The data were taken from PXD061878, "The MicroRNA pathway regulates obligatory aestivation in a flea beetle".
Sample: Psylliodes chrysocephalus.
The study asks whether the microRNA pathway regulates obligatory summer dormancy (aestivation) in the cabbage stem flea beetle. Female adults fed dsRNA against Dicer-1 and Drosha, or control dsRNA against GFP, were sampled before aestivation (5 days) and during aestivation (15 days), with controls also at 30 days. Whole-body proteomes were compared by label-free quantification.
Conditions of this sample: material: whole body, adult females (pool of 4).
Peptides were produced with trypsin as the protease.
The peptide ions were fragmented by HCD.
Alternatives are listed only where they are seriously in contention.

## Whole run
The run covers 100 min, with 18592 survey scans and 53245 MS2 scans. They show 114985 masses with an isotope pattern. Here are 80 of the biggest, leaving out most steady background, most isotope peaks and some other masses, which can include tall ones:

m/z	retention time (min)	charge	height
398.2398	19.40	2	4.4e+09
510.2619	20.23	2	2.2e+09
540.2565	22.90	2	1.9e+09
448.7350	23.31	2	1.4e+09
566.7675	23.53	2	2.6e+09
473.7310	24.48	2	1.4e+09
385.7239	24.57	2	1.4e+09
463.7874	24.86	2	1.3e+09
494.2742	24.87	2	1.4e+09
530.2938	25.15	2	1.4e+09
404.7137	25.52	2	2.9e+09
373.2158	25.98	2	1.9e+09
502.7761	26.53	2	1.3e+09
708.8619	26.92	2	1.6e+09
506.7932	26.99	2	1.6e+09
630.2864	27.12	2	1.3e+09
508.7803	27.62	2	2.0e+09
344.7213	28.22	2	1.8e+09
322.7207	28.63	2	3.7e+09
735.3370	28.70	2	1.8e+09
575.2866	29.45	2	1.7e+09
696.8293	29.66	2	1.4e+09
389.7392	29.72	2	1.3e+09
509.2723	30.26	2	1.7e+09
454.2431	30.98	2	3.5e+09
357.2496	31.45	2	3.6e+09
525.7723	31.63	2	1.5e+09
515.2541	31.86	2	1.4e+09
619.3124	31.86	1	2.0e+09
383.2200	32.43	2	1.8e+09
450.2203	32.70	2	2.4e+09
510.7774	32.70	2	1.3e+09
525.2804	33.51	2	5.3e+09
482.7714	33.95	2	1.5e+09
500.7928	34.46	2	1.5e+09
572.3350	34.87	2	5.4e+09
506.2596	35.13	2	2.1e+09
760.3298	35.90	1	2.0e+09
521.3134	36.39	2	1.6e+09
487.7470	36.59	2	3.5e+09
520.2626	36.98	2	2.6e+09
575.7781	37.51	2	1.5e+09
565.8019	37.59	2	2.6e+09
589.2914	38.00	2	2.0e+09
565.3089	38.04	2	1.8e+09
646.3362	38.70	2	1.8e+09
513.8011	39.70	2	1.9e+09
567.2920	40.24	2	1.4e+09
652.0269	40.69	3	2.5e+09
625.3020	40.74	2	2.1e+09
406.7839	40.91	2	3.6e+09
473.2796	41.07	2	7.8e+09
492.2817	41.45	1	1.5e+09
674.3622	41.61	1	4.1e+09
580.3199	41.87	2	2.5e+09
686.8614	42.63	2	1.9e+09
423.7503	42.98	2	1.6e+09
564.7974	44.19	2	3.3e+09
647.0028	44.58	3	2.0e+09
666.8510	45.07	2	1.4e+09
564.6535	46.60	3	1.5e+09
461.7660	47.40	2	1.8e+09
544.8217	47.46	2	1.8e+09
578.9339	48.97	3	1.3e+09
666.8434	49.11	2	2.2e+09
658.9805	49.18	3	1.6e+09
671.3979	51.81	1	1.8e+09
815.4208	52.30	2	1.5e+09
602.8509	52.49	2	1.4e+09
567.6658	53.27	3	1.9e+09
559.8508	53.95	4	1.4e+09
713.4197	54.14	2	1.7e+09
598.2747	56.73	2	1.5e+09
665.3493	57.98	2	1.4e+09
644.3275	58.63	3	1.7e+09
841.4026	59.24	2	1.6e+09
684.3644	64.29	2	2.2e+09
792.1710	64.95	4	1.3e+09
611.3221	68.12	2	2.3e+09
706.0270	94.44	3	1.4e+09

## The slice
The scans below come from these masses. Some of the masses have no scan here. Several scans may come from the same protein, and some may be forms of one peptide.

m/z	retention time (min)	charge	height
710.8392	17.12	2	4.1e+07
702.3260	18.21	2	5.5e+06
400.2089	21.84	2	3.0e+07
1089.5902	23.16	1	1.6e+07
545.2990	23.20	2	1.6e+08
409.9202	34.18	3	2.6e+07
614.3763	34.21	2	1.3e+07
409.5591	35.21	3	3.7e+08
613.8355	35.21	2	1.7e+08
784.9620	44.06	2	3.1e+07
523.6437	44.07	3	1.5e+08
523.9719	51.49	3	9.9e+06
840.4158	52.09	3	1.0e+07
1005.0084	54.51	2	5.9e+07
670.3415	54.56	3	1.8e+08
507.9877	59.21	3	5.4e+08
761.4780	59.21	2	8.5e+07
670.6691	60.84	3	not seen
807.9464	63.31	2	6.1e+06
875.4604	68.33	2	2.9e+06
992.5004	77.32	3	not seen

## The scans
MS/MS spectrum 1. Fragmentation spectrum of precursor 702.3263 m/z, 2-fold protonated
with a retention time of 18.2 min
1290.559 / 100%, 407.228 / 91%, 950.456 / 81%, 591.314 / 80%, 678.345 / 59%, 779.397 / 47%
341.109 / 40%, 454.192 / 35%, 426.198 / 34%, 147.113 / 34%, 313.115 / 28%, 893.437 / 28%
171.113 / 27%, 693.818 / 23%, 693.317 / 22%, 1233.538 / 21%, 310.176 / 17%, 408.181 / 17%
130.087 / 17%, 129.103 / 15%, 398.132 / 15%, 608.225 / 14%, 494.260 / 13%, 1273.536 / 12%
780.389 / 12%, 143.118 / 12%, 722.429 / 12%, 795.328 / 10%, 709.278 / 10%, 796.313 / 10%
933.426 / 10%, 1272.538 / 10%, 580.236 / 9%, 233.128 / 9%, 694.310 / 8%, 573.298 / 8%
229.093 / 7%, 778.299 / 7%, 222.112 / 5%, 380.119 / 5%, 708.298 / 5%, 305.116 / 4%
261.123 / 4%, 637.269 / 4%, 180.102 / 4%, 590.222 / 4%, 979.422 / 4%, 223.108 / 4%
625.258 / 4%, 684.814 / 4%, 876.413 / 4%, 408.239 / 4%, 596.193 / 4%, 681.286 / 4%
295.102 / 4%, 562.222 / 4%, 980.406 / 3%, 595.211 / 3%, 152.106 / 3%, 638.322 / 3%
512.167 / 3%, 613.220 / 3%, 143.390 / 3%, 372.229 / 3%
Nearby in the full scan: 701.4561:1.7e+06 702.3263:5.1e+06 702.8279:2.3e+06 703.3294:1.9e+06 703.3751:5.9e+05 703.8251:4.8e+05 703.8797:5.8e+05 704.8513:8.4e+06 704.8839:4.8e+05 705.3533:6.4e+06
Peak assignments:
y1	147.113
y2	310.176
y3	407.228
y4	494.260
y5	591.314
y6	678.345
y7	779.397
y8	893.437
y9	950.456
y12	1233.538
y13	1290.559
b2	171.113
b5	454.192
b7	625.258
y1-H2O	129.103
y1-NH3	130.087
y5-H2O	573.298
y8-NH3	876.413
y9-NH3	933.426
y13-H2O	1272.538
y13-NH3	1273.536
y13-NH3^2	637.269
b7-NH3	608.225
b8-H2O	708.298
b8-NH3	709.278
b9-H2O	795.328
b9-NH3	796.313
a2	143.118
a5	426.198
parent-H2O^2	693.317
parent-NH3^2	693.818
PY-CO internal	233.128
PY internal	261.123
GN[-17.0265]GE internal	341.109
Best candidate: IGN[-17.0265]GEGNTSPSPYK [70%]; else anything else [30%]

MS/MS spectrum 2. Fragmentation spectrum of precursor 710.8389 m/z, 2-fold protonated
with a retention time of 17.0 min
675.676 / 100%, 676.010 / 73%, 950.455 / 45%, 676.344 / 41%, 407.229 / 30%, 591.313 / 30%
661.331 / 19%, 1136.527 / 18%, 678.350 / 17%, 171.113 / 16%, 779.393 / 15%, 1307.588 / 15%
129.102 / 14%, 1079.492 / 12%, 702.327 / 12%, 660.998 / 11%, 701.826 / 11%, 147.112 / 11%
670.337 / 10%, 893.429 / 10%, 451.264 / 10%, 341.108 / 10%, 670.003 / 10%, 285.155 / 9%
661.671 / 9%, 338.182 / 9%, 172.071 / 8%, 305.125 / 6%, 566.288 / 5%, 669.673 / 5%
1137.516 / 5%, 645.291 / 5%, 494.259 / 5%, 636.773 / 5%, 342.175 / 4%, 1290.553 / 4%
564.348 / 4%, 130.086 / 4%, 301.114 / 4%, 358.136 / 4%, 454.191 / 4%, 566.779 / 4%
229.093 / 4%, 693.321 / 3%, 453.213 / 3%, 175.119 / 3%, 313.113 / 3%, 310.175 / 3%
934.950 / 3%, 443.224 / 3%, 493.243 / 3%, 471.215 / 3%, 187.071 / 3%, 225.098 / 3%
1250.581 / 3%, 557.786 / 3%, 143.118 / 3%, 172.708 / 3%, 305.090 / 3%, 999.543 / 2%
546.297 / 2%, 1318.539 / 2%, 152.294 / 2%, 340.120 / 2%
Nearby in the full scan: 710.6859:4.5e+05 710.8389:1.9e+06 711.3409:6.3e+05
Peak assignments:
y1	147.112
y2	310.175
y3	407.229
y4	494.259
y5	591.313
y6	678.350
y7	779.393
y8	893.429
y9	950.455
y10	1079.492
y11	1136.527
y13	1307.588
b2	171.113
b3	285.155
b4	342.175
b5	471.215
y1-H2O	129.102
y1-NH3	130.086
y13-NH3	1290.553
y13-H2O^2	645.291
b5-H2O	453.213
b5-NH3	454.191
a2	143.118
a5	443.224
parent-H2O^2	701.826
parent-NH3^2	702.327
GN internal	172.071
GE internal	187.071
GNG internal	229.093
NGE internal	301.114
GNGE internal	358.136
Best candidate: IGNGEGNTSPSPYK [99%]

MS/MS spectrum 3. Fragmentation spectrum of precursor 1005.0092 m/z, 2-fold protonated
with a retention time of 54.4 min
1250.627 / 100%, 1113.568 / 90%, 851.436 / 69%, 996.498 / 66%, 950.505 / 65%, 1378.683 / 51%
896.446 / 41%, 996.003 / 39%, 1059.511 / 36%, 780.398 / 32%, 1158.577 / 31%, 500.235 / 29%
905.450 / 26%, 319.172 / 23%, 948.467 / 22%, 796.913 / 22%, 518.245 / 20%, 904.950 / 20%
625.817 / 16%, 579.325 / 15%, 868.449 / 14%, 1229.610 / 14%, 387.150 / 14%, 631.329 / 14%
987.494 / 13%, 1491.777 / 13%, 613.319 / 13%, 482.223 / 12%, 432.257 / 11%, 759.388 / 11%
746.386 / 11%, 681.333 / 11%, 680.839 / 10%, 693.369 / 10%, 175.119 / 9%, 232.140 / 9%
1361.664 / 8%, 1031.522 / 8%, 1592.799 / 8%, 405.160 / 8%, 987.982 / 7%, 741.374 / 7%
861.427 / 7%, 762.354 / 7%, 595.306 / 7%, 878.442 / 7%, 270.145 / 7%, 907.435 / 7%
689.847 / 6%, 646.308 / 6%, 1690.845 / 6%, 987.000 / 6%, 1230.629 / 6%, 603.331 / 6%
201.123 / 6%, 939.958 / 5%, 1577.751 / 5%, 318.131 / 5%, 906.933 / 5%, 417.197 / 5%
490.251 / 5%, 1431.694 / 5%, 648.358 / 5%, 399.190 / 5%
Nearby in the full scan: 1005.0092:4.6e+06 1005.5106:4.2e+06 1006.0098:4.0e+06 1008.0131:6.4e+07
Peak assignments:
y1	175.119
y2	232.140
y3	319.172
y4	432.257
y5	579.325
y6	693.369
y7	780.398
y8	851.436
y9	950.505
y10	1113.568
y11	1250.627
y11^2	625.817
y12	1378.683
y12^2	689.847
y13	1491.777
y13^2	746.386
y14^2	796.913
y15^2	861.427
y16^2	904.950
y17^2	948.467
b2	201.123
b4	417.197
b5	518.245
b6	631.329
b7	759.388
b8	896.446
b9	1059.511
b10	1158.577
b11	1229.610
b14	1577.751
b15	1690.845
y12-NH3	1361.664
y12-H2O^2	680.839
y12-NH3^2	681.333
y17-NH3^2	939.958
b3-H2O	270.145
b4-H2O	399.190
b5-H2O	500.235
b6-H2O	613.319
b7-H2O	741.374
b8-H2O	878.442
a5	490.251
a6	603.331
a8	868.449
parent-H2O^2	996.003
parent-NH3^2	996.498
SET internal	318.131
SSET internal	405.160
y16^2 M+1	905.450
Best candidate: ISSETLQHYVASNFLSGR [99%]

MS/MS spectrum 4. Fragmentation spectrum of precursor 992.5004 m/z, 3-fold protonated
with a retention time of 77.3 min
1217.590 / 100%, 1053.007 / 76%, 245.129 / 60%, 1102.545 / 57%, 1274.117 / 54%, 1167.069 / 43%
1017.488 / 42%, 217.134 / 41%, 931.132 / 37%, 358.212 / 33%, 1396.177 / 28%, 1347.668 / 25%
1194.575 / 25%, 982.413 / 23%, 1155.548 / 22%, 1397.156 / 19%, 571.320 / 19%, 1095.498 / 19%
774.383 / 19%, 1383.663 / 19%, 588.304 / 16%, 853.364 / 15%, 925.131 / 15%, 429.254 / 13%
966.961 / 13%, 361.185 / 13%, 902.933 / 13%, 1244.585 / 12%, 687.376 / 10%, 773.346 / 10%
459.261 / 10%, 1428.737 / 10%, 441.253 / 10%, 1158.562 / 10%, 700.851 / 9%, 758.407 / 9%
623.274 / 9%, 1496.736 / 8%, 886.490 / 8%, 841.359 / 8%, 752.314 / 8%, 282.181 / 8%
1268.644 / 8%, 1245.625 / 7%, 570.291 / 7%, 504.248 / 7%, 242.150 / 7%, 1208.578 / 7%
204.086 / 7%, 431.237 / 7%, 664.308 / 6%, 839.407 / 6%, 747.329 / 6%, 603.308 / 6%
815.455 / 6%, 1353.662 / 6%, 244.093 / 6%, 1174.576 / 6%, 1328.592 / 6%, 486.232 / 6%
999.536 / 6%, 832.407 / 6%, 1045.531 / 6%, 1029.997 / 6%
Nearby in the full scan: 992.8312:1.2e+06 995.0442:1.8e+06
Peak assignments:
y7	832.407
y10	1244.585
y11^2	700.851
y12^2	774.383
y14^2	902.933
y15^2	966.961
y16^2	1017.488
y17^2	1053.007
y18^2	1102.545
y19^2	1167.069
y20^2	1217.590
y21^2	1274.117
y22^2	1347.668
y23^2	1396.177
y23^3	931.132
b3	282.181
b4	429.254
b13	1428.737
y11-NH3	1383.663
y19-NH3^2	1158.562
y20-H2O^2	1208.578
PF-CO internal	217.134
PF internal	245.129
LPF internal	358.212
PFLT internal	459.261
PFLTE internal	588.304
Best candidate: ALPFLTEVATQQEFRPWEVS[+27.9949]ELSNR [45%]; else ALPFLTEVATQQEFRPWEVSELS[+27.9949]NR [40%]; else anything else [15%]
The peaks do not settle the modification site.

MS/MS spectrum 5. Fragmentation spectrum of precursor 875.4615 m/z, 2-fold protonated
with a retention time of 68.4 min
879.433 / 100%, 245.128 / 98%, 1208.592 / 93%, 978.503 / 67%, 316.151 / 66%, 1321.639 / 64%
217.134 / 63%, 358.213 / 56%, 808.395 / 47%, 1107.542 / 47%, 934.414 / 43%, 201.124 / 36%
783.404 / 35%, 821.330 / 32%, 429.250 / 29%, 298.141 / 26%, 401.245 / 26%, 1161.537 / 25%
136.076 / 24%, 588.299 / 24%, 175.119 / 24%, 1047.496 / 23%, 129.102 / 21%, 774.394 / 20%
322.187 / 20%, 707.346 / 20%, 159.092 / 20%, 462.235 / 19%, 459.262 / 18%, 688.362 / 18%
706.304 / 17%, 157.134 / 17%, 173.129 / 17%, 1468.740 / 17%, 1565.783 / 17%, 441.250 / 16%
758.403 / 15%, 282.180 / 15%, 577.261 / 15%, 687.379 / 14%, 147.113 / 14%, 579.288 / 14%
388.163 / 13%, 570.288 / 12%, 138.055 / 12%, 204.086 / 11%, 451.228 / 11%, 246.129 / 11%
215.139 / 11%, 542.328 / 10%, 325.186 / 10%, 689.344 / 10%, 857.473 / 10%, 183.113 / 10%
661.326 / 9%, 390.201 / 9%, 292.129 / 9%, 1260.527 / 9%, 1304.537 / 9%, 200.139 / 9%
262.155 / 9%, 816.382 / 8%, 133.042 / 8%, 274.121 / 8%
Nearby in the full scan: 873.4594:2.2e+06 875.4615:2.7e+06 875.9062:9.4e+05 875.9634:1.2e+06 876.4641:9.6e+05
Peak assignments:
y1	175.119
y2	322.187
y3	451.228
y4	579.288
y5	707.346
y6	808.395
y7	879.433
y8	978.503
y9	1107.542
y10	1208.592
y12	1468.740
y13	1565.783
y13^2	783.404
b3	282.180
b4	429.250
b5	542.328
y13-H2O^2	774.394
a2	157.134
LPF internal	358.213
PFLT internal	459.262
PFLTE internal	588.299
Best candidate: ALPFLTEVATQQEFR [99%]

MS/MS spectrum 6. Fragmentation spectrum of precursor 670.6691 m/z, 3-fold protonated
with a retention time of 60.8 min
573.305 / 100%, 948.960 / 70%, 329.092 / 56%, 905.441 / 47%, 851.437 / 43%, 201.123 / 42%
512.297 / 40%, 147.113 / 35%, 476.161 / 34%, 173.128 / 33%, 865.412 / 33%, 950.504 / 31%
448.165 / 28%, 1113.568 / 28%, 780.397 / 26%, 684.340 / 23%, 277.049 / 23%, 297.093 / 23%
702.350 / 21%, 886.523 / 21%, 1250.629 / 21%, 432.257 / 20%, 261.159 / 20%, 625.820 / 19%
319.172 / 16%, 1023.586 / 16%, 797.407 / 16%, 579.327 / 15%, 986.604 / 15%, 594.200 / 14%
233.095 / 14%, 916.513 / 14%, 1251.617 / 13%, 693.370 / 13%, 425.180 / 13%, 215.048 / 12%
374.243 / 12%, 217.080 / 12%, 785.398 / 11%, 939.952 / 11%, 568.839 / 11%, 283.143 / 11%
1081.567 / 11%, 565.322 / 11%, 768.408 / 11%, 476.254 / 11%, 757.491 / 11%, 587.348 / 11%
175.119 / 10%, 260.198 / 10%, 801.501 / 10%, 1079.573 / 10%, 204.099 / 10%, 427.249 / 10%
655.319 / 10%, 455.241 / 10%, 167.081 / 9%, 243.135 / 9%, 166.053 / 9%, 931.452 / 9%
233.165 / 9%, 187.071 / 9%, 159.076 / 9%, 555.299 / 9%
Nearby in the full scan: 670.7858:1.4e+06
Relative to scan 3, the neutral mass is about 0.98 Da heavier. Recurring here: scan 3's y5, y6, y7, y8, y9, y10, y11 and y11^2. Moved by the same mass, divided by the ion's charge: that scan's y14^2 to 797.407, y16^2 to 905.441, y17^2 to 948.960.
Peak assignments:
y1	175.119
y3	319.172
y4	432.257
y5	579.327
y6	693.370
y7	780.397
y8	851.437
y9	950.504
y10	1113.568
y11	1250.629
y11^2	625.820
y14^2	797.407
y16^2	905.441
y17^2	948.960
b2	201.123
y17-H2O^2	939.952
a2	173.128
Best candidate: ISSETLQ[+0.9840]HYVASNFLSGR [95%]

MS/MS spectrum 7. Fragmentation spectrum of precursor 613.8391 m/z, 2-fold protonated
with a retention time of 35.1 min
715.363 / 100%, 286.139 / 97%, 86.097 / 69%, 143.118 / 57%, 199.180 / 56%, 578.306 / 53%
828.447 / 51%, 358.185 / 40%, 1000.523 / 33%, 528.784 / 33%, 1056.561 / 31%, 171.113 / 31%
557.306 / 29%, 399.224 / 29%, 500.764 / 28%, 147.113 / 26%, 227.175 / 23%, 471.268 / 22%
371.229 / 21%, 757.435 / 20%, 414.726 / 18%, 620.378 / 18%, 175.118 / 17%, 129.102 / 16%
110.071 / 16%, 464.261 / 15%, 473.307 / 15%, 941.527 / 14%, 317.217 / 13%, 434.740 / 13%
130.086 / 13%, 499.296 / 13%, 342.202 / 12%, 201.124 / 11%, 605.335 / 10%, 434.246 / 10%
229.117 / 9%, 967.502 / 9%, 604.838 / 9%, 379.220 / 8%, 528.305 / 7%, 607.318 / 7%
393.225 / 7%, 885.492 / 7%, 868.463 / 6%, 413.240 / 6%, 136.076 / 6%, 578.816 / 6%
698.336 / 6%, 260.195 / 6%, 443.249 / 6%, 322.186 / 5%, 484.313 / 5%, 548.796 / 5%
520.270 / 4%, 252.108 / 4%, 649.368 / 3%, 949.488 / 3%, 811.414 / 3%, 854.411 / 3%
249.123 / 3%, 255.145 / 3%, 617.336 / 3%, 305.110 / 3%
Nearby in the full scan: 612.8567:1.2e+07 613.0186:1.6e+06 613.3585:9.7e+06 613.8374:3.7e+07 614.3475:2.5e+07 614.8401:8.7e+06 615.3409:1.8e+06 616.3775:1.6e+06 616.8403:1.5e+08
Peak assignments:
y1	175.118
y2	322.186
y3	393.225
y4	464.261
y5	578.306
y6	715.363
y6^2	358.185
y7	828.447
y7^2	414.726
y8	941.527
y8^2	471.268
y9	1056.561
y9^2	528.784
b2	171.113
b3	286.139
b4	399.224
b6	649.368
y6-NH3	698.336
y7-NH3	811.414
y9-NH3^2	520.270
a2	143.118
a4	371.229
parent-H2O^2	604.838
DL-CO internal	201.124
DL internal	229.117
HN internal	252.108
imm L/I	86.097
imm H	110.071
parent-H2O^2 M+1	605.335
Best candidate: AVDLLHNAAFR [99%]
Another precursor seems to contribute: LLDQHFGVGLK, charge 2, m/z 613.85; its peaks: y1 147.113, b2 227.175, y2 260.195, y3 317.217, b3 342.202, y5 473.307, b5 607.318, y6 620.378, y7 757.435, y8 885.492, b9 967.502, y9 1000.523

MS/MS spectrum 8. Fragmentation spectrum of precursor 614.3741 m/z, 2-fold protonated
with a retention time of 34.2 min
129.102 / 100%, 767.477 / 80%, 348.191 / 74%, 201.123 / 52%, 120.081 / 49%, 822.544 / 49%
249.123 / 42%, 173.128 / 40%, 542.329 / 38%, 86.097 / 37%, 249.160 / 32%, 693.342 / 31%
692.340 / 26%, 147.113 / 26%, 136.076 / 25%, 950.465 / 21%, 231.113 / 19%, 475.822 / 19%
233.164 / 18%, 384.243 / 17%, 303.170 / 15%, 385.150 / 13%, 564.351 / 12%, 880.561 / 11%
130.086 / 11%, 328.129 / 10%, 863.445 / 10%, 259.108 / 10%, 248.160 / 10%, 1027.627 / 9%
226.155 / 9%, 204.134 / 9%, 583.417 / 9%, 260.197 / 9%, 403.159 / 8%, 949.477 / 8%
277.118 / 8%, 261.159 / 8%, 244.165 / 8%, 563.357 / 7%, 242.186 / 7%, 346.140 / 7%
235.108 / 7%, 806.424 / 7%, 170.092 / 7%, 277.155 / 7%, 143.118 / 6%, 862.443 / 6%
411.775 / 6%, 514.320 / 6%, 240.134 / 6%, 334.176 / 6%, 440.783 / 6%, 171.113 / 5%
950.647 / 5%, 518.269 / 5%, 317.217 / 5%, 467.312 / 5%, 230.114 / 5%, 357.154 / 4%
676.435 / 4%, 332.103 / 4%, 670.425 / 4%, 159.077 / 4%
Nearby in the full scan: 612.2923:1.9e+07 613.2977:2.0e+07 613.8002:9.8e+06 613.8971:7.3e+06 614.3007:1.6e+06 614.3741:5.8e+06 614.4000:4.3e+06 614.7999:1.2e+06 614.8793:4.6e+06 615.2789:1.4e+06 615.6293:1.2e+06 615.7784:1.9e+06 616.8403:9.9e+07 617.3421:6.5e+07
Peak assignments:
y1	147.113
y2	204.134
y3	317.217
y5	542.329
y6	670.425
y7	767.477
y7^2	384.243
y8	880.561
y8^2	440.783
y9	1027.627
y9^2	514.320
b2	201.123
b3	348.191
y1-H2O	129.102
y1-NH3	130.086
a2	173.128
IG-CO internal	143.118
IG internal	171.113
PK internal	226.155
LF-CO internal	233.164
LF internal	261.159
PKPQI internal	564.351
imm L/I	86.097
imm F	120.081
Best candidate: SLFIPKPQIGK [99%]

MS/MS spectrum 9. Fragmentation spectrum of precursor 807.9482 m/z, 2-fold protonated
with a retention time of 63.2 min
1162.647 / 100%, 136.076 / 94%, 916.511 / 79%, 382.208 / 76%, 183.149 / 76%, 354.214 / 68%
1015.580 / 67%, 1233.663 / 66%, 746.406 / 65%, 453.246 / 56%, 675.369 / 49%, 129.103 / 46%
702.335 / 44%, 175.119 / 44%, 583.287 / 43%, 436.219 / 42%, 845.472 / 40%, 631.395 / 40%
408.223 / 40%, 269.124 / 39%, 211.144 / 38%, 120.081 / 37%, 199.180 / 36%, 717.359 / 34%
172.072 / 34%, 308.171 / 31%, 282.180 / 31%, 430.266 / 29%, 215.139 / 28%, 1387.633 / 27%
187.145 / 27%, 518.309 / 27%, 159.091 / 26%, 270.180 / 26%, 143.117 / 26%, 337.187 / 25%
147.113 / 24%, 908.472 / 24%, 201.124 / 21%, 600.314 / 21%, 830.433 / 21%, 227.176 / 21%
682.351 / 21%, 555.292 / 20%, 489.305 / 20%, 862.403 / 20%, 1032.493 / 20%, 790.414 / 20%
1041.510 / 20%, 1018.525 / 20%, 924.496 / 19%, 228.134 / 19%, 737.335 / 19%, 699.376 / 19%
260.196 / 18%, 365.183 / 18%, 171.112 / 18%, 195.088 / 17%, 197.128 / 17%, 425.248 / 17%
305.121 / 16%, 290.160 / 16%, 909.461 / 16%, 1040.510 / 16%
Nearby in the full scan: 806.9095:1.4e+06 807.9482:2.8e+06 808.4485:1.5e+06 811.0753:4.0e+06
Peak assignments:
y1	147.113
y2	260.196
y5	489.305
y7	675.369
y8	746.406
y9	845.472
y10	916.511
y11	1015.580
y12	1162.647
b2	172.072
b3	269.124
b4	382.208
b5	453.246
b6	600.314
b7	699.376
y1-H2O	129.103
a4	354.214
a5	425.248
VAG internal	228.134
VAV internal	270.180
PLA internal	282.180
imm F	120.081
Best candidate: [+57.0215]-GGPLAFVAVAGEGTALK [70%]; else anything else [30%]

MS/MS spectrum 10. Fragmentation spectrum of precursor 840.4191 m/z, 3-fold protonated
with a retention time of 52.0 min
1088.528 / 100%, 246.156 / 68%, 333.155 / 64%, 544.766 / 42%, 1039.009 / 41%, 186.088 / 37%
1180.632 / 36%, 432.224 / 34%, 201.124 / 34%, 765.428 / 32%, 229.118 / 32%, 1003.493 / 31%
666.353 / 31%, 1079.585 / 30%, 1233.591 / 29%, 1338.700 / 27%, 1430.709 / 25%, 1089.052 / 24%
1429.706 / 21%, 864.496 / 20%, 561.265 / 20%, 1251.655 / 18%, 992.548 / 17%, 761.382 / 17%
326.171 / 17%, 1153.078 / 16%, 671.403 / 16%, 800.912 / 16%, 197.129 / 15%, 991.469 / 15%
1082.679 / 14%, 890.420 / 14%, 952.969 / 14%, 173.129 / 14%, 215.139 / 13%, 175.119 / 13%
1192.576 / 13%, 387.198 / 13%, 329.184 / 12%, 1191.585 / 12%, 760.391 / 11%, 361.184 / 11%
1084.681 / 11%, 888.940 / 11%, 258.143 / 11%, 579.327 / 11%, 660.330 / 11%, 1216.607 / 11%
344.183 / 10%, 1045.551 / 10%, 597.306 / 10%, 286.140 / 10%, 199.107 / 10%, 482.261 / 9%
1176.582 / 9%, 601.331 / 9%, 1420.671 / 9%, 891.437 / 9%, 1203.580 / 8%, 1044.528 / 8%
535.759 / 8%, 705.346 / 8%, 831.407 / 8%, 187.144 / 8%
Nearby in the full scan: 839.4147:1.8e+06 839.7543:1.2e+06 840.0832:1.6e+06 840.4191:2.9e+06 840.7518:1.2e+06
Peak assignments:
y1	175.119
y6	705.346
y10	1216.607
y12^2	760.391
y14^2	888.940
y15^2	952.969
y16^2	1003.493
y17^2	1039.009
y19^2	1153.078
y20^2	1203.580
b2	215.139
b3	344.183
b2-H2O	197.129
b3-H2O	326.171
a2	187.144
Best candidate: LTEVATQQEFRPWEVSELSNR [99%]

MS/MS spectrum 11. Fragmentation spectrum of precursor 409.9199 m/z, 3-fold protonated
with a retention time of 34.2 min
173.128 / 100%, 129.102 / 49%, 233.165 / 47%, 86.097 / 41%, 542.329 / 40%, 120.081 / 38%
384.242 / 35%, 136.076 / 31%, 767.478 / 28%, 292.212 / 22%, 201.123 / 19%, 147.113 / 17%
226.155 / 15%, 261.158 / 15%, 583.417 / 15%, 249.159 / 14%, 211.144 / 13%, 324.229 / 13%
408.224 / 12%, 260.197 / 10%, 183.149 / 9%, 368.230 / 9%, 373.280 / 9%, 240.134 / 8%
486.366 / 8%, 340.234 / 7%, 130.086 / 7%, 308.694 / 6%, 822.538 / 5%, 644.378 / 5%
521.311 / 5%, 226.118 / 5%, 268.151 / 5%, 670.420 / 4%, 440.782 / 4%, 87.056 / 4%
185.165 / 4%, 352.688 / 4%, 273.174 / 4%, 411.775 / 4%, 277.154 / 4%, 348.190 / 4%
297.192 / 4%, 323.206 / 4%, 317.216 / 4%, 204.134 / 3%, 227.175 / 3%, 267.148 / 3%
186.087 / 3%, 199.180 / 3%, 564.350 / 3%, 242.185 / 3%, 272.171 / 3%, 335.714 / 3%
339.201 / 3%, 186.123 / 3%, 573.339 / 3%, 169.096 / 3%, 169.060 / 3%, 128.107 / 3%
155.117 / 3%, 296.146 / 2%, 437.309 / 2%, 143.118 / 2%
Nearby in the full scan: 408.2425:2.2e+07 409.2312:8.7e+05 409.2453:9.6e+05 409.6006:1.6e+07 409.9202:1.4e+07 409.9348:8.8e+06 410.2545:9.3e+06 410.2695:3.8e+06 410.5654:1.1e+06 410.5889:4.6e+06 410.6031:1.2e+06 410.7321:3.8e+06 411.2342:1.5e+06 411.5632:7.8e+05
Same neutral mass as scan 8, at another charge and at about the same time. Recurring here: scan 8's y1, y2, y3, y5, y6, y7, y7^2 and y8^2.
Peak assignments:
y1	147.113
y2	204.134
y3	317.216
y5	542.329
y6	670.420
y6^2	335.714
y7	767.478
y7^2	384.242
y8^2	440.782
b2	201.123
b3	348.190
y1-H2O	129.102
y1-NH3	130.086
y2-H2O	186.123
a2	173.128
IP-CO internal	183.149
IP internal	211.144
PQ internal	226.118
PK internal	226.155
LF-CO internal	233.165
LF internal	261.158
PKP internal	323.206
PQI internal	339.201
PKPQI internal	564.350
imm L/I	86.097
imm F	120.081
Best candidate: SLFIPKPQIGK [99%]

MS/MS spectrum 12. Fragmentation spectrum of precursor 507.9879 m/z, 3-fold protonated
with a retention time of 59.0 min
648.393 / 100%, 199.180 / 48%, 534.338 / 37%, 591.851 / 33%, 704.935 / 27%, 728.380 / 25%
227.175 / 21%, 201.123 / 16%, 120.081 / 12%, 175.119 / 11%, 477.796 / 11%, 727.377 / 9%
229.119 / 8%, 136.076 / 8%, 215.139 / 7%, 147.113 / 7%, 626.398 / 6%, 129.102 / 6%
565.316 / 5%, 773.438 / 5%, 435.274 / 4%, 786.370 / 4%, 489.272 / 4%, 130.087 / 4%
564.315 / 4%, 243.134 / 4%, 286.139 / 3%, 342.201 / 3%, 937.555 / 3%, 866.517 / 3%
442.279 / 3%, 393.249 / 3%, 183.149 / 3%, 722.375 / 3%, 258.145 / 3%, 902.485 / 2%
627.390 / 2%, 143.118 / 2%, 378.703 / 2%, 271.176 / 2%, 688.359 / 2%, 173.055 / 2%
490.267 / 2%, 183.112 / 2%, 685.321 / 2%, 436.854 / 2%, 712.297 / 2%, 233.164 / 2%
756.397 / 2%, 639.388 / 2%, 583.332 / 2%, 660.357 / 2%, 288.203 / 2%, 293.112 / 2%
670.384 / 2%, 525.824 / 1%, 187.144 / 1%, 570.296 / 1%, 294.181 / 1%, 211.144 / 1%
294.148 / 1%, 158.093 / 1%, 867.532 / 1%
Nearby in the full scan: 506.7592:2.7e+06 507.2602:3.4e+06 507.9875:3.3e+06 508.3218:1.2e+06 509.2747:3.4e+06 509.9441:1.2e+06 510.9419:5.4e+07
Peak assignments:
y1	175.119
y2	288.203
y5	626.398
y7^2	442.279
y8^2	477.796
y9^2	534.338
y10^2	591.851
y11^2	648.393
y12^2	704.935
b2	227.175
y1-NH3	158.093
y2-NH3	271.176
y7-NH3	866.517
y8-NH3	937.555
y9-NH3^2	525.824
y10-NH3^2	583.332
y11-H2O^2	639.388
a2	199.180
PL-CO internal	183.149
LD-CO internal	201.123
PL internal	211.144
LD internal	229.119
LLD internal	342.201
Best candidate: LLLDIATRPLQLR [99%]

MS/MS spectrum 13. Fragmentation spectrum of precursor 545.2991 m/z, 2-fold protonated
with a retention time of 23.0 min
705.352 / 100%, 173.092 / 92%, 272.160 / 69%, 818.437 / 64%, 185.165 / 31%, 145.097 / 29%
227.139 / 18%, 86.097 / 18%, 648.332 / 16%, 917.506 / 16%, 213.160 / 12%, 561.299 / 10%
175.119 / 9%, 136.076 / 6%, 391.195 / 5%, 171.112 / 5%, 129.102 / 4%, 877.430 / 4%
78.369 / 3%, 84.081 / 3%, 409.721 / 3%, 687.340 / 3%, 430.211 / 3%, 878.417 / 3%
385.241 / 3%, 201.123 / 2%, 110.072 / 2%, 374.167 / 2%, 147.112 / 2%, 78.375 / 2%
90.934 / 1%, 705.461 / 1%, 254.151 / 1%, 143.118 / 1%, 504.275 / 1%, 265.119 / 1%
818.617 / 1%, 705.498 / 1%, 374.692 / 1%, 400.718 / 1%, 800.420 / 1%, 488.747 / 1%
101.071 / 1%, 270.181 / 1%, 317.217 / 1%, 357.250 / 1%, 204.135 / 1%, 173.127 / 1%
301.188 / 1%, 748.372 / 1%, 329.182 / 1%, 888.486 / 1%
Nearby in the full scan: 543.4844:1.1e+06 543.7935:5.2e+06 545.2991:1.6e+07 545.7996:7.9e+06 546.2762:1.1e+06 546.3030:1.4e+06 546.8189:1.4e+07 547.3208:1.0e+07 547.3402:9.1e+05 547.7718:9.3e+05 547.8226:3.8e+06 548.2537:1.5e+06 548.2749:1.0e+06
Peak assignments:
y1	175.119
y3	391.195
y4	504.275
y5	561.299
y6	648.332
y7	705.352
y8	818.437
y8^2	409.721
y9	917.506
b2	173.092
b3	272.160
b4	385.241
y3-NH3	374.167
y7-H2O	687.340
y8-H2O	800.420
y8-H2O^2	400.718
b3-H2O	254.151
a2	145.097
a4	357.250
AV-CO internal	143.118
AV internal	171.112
IS-CO internal	173.127
VI-CO internal	185.165
IS internal	201.123
VI internal	213.160
VIG internal	270.181
imm L/I	86.097
Best candidate: TAVIGSGISER [99%]

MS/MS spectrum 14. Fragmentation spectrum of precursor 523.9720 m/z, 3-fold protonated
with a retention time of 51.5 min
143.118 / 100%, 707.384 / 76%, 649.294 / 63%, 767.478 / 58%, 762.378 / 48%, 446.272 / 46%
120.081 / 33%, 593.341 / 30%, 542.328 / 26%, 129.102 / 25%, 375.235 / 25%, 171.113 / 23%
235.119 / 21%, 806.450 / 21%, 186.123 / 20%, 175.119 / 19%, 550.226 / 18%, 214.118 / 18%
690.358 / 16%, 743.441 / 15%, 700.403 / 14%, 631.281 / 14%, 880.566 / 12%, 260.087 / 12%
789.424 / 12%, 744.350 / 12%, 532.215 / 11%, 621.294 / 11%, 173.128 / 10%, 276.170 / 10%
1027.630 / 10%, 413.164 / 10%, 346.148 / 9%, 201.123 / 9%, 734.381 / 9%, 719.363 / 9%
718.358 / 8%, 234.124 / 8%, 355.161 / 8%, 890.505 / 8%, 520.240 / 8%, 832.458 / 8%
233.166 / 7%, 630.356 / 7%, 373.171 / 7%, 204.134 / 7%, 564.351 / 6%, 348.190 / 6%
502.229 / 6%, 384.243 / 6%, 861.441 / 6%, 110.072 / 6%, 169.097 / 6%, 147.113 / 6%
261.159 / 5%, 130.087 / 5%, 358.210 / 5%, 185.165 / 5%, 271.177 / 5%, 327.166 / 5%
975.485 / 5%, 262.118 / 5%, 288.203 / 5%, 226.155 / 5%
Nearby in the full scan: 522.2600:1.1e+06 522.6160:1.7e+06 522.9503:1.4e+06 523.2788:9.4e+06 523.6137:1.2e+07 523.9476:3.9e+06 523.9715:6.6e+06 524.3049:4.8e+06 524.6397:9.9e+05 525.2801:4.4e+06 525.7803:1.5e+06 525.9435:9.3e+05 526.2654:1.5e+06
Relative to scan 11, this peptide measures about 342.16 Da heavier. The peaks in common include that scan's y1, y2, y5, y7 and y7^2.
Peak assignments:
y1	147.113
y2	204.134
y5	542.328
y7	767.478
y7^2	384.243
y8	880.566
y9	1027.630
y13^2	700.403
b2	171.113
y1-H2O	129.102
y1-NH3	130.087
y2-H2O	186.123
b5-NH3	413.164
a2	143.118
GN[+0.9840]S internal	260.087
SLF internal	348.190
LGN[+0.9840]S internal	373.171
PKPQI internal	564.351
imm F	120.081
Best candidate: GLGN[+0.9840]SLFIPKPQIGK [90%]

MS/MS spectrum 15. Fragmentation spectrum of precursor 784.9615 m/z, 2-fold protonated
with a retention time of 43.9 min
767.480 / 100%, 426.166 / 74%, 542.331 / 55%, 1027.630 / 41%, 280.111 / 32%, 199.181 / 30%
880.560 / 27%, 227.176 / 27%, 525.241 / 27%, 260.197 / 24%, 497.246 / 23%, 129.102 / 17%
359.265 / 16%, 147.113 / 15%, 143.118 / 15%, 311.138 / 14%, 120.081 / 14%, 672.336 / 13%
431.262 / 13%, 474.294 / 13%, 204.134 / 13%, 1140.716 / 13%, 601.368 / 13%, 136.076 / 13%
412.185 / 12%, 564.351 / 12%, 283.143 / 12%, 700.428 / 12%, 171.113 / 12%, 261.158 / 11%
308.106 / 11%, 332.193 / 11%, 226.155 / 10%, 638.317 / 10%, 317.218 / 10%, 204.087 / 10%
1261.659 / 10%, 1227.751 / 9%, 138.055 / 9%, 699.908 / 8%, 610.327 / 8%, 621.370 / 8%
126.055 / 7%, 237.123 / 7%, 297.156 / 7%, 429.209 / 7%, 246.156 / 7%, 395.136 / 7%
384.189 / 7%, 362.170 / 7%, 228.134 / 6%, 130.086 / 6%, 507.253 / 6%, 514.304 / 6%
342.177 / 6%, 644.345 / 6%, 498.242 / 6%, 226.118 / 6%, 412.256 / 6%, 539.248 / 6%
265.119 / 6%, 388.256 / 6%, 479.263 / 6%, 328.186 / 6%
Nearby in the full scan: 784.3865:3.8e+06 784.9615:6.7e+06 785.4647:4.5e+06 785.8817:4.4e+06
Relative to scan 14, the neutral mass is about 0.99 Da lighter. The peaks in common include that scan's b2, y1, y2, y5, y7, y8 and y9. Moved by the same mass, divided by the ion's charge: that scan's y13^2 to 699.908.
Peak assignments:
y1	147.113
y2	204.134
y3	317.218
y5	542.331
y7	767.480
y8	880.560
y9	1027.630
y10	1140.716
y11	1227.751
y13^2	699.908
b2	171.113
b3	228.134
b4	342.177
b5	429.209
b10^2	514.304
y1-H2O	129.102
y1-NH3	130.086
b5-NH3	412.185
b7-NH3	672.336
a2	143.118
PQ internal	226.118
PK internal	226.155
LF internal	261.158
PKPQI internal	564.351
PKPQIG internal	621.370
imm F	120.081
Best candidate: GLGNSLFIPKPQIGK [99%]

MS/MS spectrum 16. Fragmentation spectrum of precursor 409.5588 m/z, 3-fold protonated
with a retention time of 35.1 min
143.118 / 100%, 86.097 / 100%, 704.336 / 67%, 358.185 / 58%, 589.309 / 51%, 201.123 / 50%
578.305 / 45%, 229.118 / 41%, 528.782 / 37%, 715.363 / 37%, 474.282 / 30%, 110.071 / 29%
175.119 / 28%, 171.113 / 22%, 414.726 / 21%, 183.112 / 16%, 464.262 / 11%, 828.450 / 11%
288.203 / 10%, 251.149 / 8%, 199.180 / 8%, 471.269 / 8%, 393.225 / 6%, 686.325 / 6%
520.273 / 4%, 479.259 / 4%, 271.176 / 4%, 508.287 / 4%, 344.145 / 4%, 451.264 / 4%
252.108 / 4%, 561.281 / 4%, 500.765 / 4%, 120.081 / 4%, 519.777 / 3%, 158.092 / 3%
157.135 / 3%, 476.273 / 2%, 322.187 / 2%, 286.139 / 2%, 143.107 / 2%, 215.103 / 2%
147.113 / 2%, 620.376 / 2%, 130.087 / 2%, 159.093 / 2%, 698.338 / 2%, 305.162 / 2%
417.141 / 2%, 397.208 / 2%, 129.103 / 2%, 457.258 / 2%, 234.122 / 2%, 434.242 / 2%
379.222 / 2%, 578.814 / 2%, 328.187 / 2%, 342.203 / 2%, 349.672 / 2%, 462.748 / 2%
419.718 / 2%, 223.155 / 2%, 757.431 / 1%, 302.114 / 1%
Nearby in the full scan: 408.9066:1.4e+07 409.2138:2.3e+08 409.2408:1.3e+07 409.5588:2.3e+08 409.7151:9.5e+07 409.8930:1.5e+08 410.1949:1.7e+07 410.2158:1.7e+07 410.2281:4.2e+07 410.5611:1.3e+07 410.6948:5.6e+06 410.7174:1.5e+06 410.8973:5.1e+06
Same neutral mass as scan 7, in a different charge state and at about the same time. Shared peaks include scan 7's y4, y5, y6, y6^2, y7, y7^2, y8^2 and y9^2.
Peak assignments:
y1	175.119
y2	322.187
y3	393.225
y4	464.262
y5	578.305
y6	715.363
y6^2	358.185
y7	828.450
y7^2	414.726
y8^2	471.269
y9^2	528.782
b2	171.113
b3	286.139
y1-NH3	158.092
y2-NH3	305.162
y5-NH3	561.281
y6-NH3	698.338
y6-NH3^2	349.672
y9-H2O^2	519.777
y9-NH3^2	520.273
a2	143.118
DL-CO internal	201.123
VD internal	215.103
LH-CO internal	223.155
DL internal	229.118
LH internal	251.149
HN internal	252.108
VDL internal	328.187
DLL internal	342.203
DLLH internal	479.259
imm L/I	86.097
imm H	110.071
imm F	120.081
Best candidate: AVDLLHNAAFR [99%]

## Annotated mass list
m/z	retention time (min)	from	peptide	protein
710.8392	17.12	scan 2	IGNGEGNTSPSPYK	Cytochrome b-c1 complex subunit 2, mitochondrial (A0A9P0G6Y1)
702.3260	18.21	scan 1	IGN[-17.0265]GEGNTSPSPYK (uncertain)	Cytochrome b-c1 complex subunit 2, mitochondrial (A0A9P0G6Y1), if the peptide is right
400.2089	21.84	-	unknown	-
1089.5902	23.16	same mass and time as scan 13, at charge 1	TAVIGSGISER	Cytochrome b-c1 complex subunit 2, mitochondrial (A0A9P0G6Y1)
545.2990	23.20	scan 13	TAVIGSGISER	Cytochrome b-c1 complex subunit 2, mitochondrial (A0A9P0G6Y1)
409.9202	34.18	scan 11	SLFIPKPQIGK	Cytochrome b-c1 complex subunit 2, mitochondrial (A0A9P0G6Y1)
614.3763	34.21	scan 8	SLFIPKPQIGK	Cytochrome b-c1 complex subunit 2, mitochondrial (A0A9P0G6Y1)
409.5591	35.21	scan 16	AVDLLHNAAFR	Cytochrome b-c1 complex subunit 2, mitochondrial (A0A9P0G6Y1)
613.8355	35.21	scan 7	AVDLLHNAAFR	Cytochrome b-c1 complex subunit 2, mitochondrial (A0A9P0G6Y1)
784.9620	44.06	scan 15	GLGNSLFIPKPQIGK	Cytochrome b-c1 complex subunit 2, mitochondrial (A0A9P0G6Y1)
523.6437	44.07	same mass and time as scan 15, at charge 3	GLGNSLFIPKPQIGK	Cytochrome b-c1 complex subunit 2, mitochondrial (A0A9P0G6Y1)
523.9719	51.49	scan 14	GLGN[+0.9840]SLFIPKPQIGK	Cytochrome b-c1 complex subunit 2, mitochondrial (A0A9P0G6Y1)
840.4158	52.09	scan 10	LTEVATQQEFRPWEVSELSNR	Cytochrome b-c1 complex subunit 2, mitochondrial (A0A9P0G6Y1)
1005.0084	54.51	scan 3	ISSETLQHYVASNFLSGR	Cytochrome b-c1 complex subunit 2, mitochondrial (A0A9P0G6Y1)
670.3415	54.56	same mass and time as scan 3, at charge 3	ISSETLQHYVASNFLSGR	Cytochrome b-c1 complex subunit 2, mitochondrial (A0A9P0G6Y1)
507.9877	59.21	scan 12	LLLDIATRPLQLR	Cytochrome b-c1 complex subunit 2, mitochondrial (A0A9P0G6Y1)
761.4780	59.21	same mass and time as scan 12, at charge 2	LLLDIATRPLQLR	Cytochrome b-c1 complex subunit 2, mitochondrial (A0A9P0G6Y1)
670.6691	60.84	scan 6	ISSETLQ[+0.9840]HYVASNFLSGR	Cytochrome b-c1 complex subunit 2, mitochondrial (A0A9P0G6Y1)
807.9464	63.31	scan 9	[+57.0215]-GGPLAFVAVAGEGTALK (uncertain)	Cytochrome b-c1 complex subunit 2, mitochondrial (A0A9P0G6Y1), if the peptide is right
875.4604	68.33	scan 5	ALPFLTEVATQQEFR	Cytochrome b-c1 complex subunit 2, mitochondrial (A0A9P0G6Y1)
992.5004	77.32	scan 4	ALPFLTEVATQQEFRPWEVS[+27.9949]ELSNR (site uncertain)	Cytochrome b-c1 complex subunit 2, mitochondrial (A0A9P0G6Y1)

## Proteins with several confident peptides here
- Scans 2, 3, 4, 5, 6, 7, 8, 10, 11, 12, 13, 14, 15 and 16: 10 peptides of Cytochrome b-c1 complex subunit 2, mitochondrial (PSYICH_LOCUS1411, A0A9P0G6Y1). These scans cover residues 129-177, 180-223 and 234-247 of its 442 residues. Scans 1 and 9 may belong here too.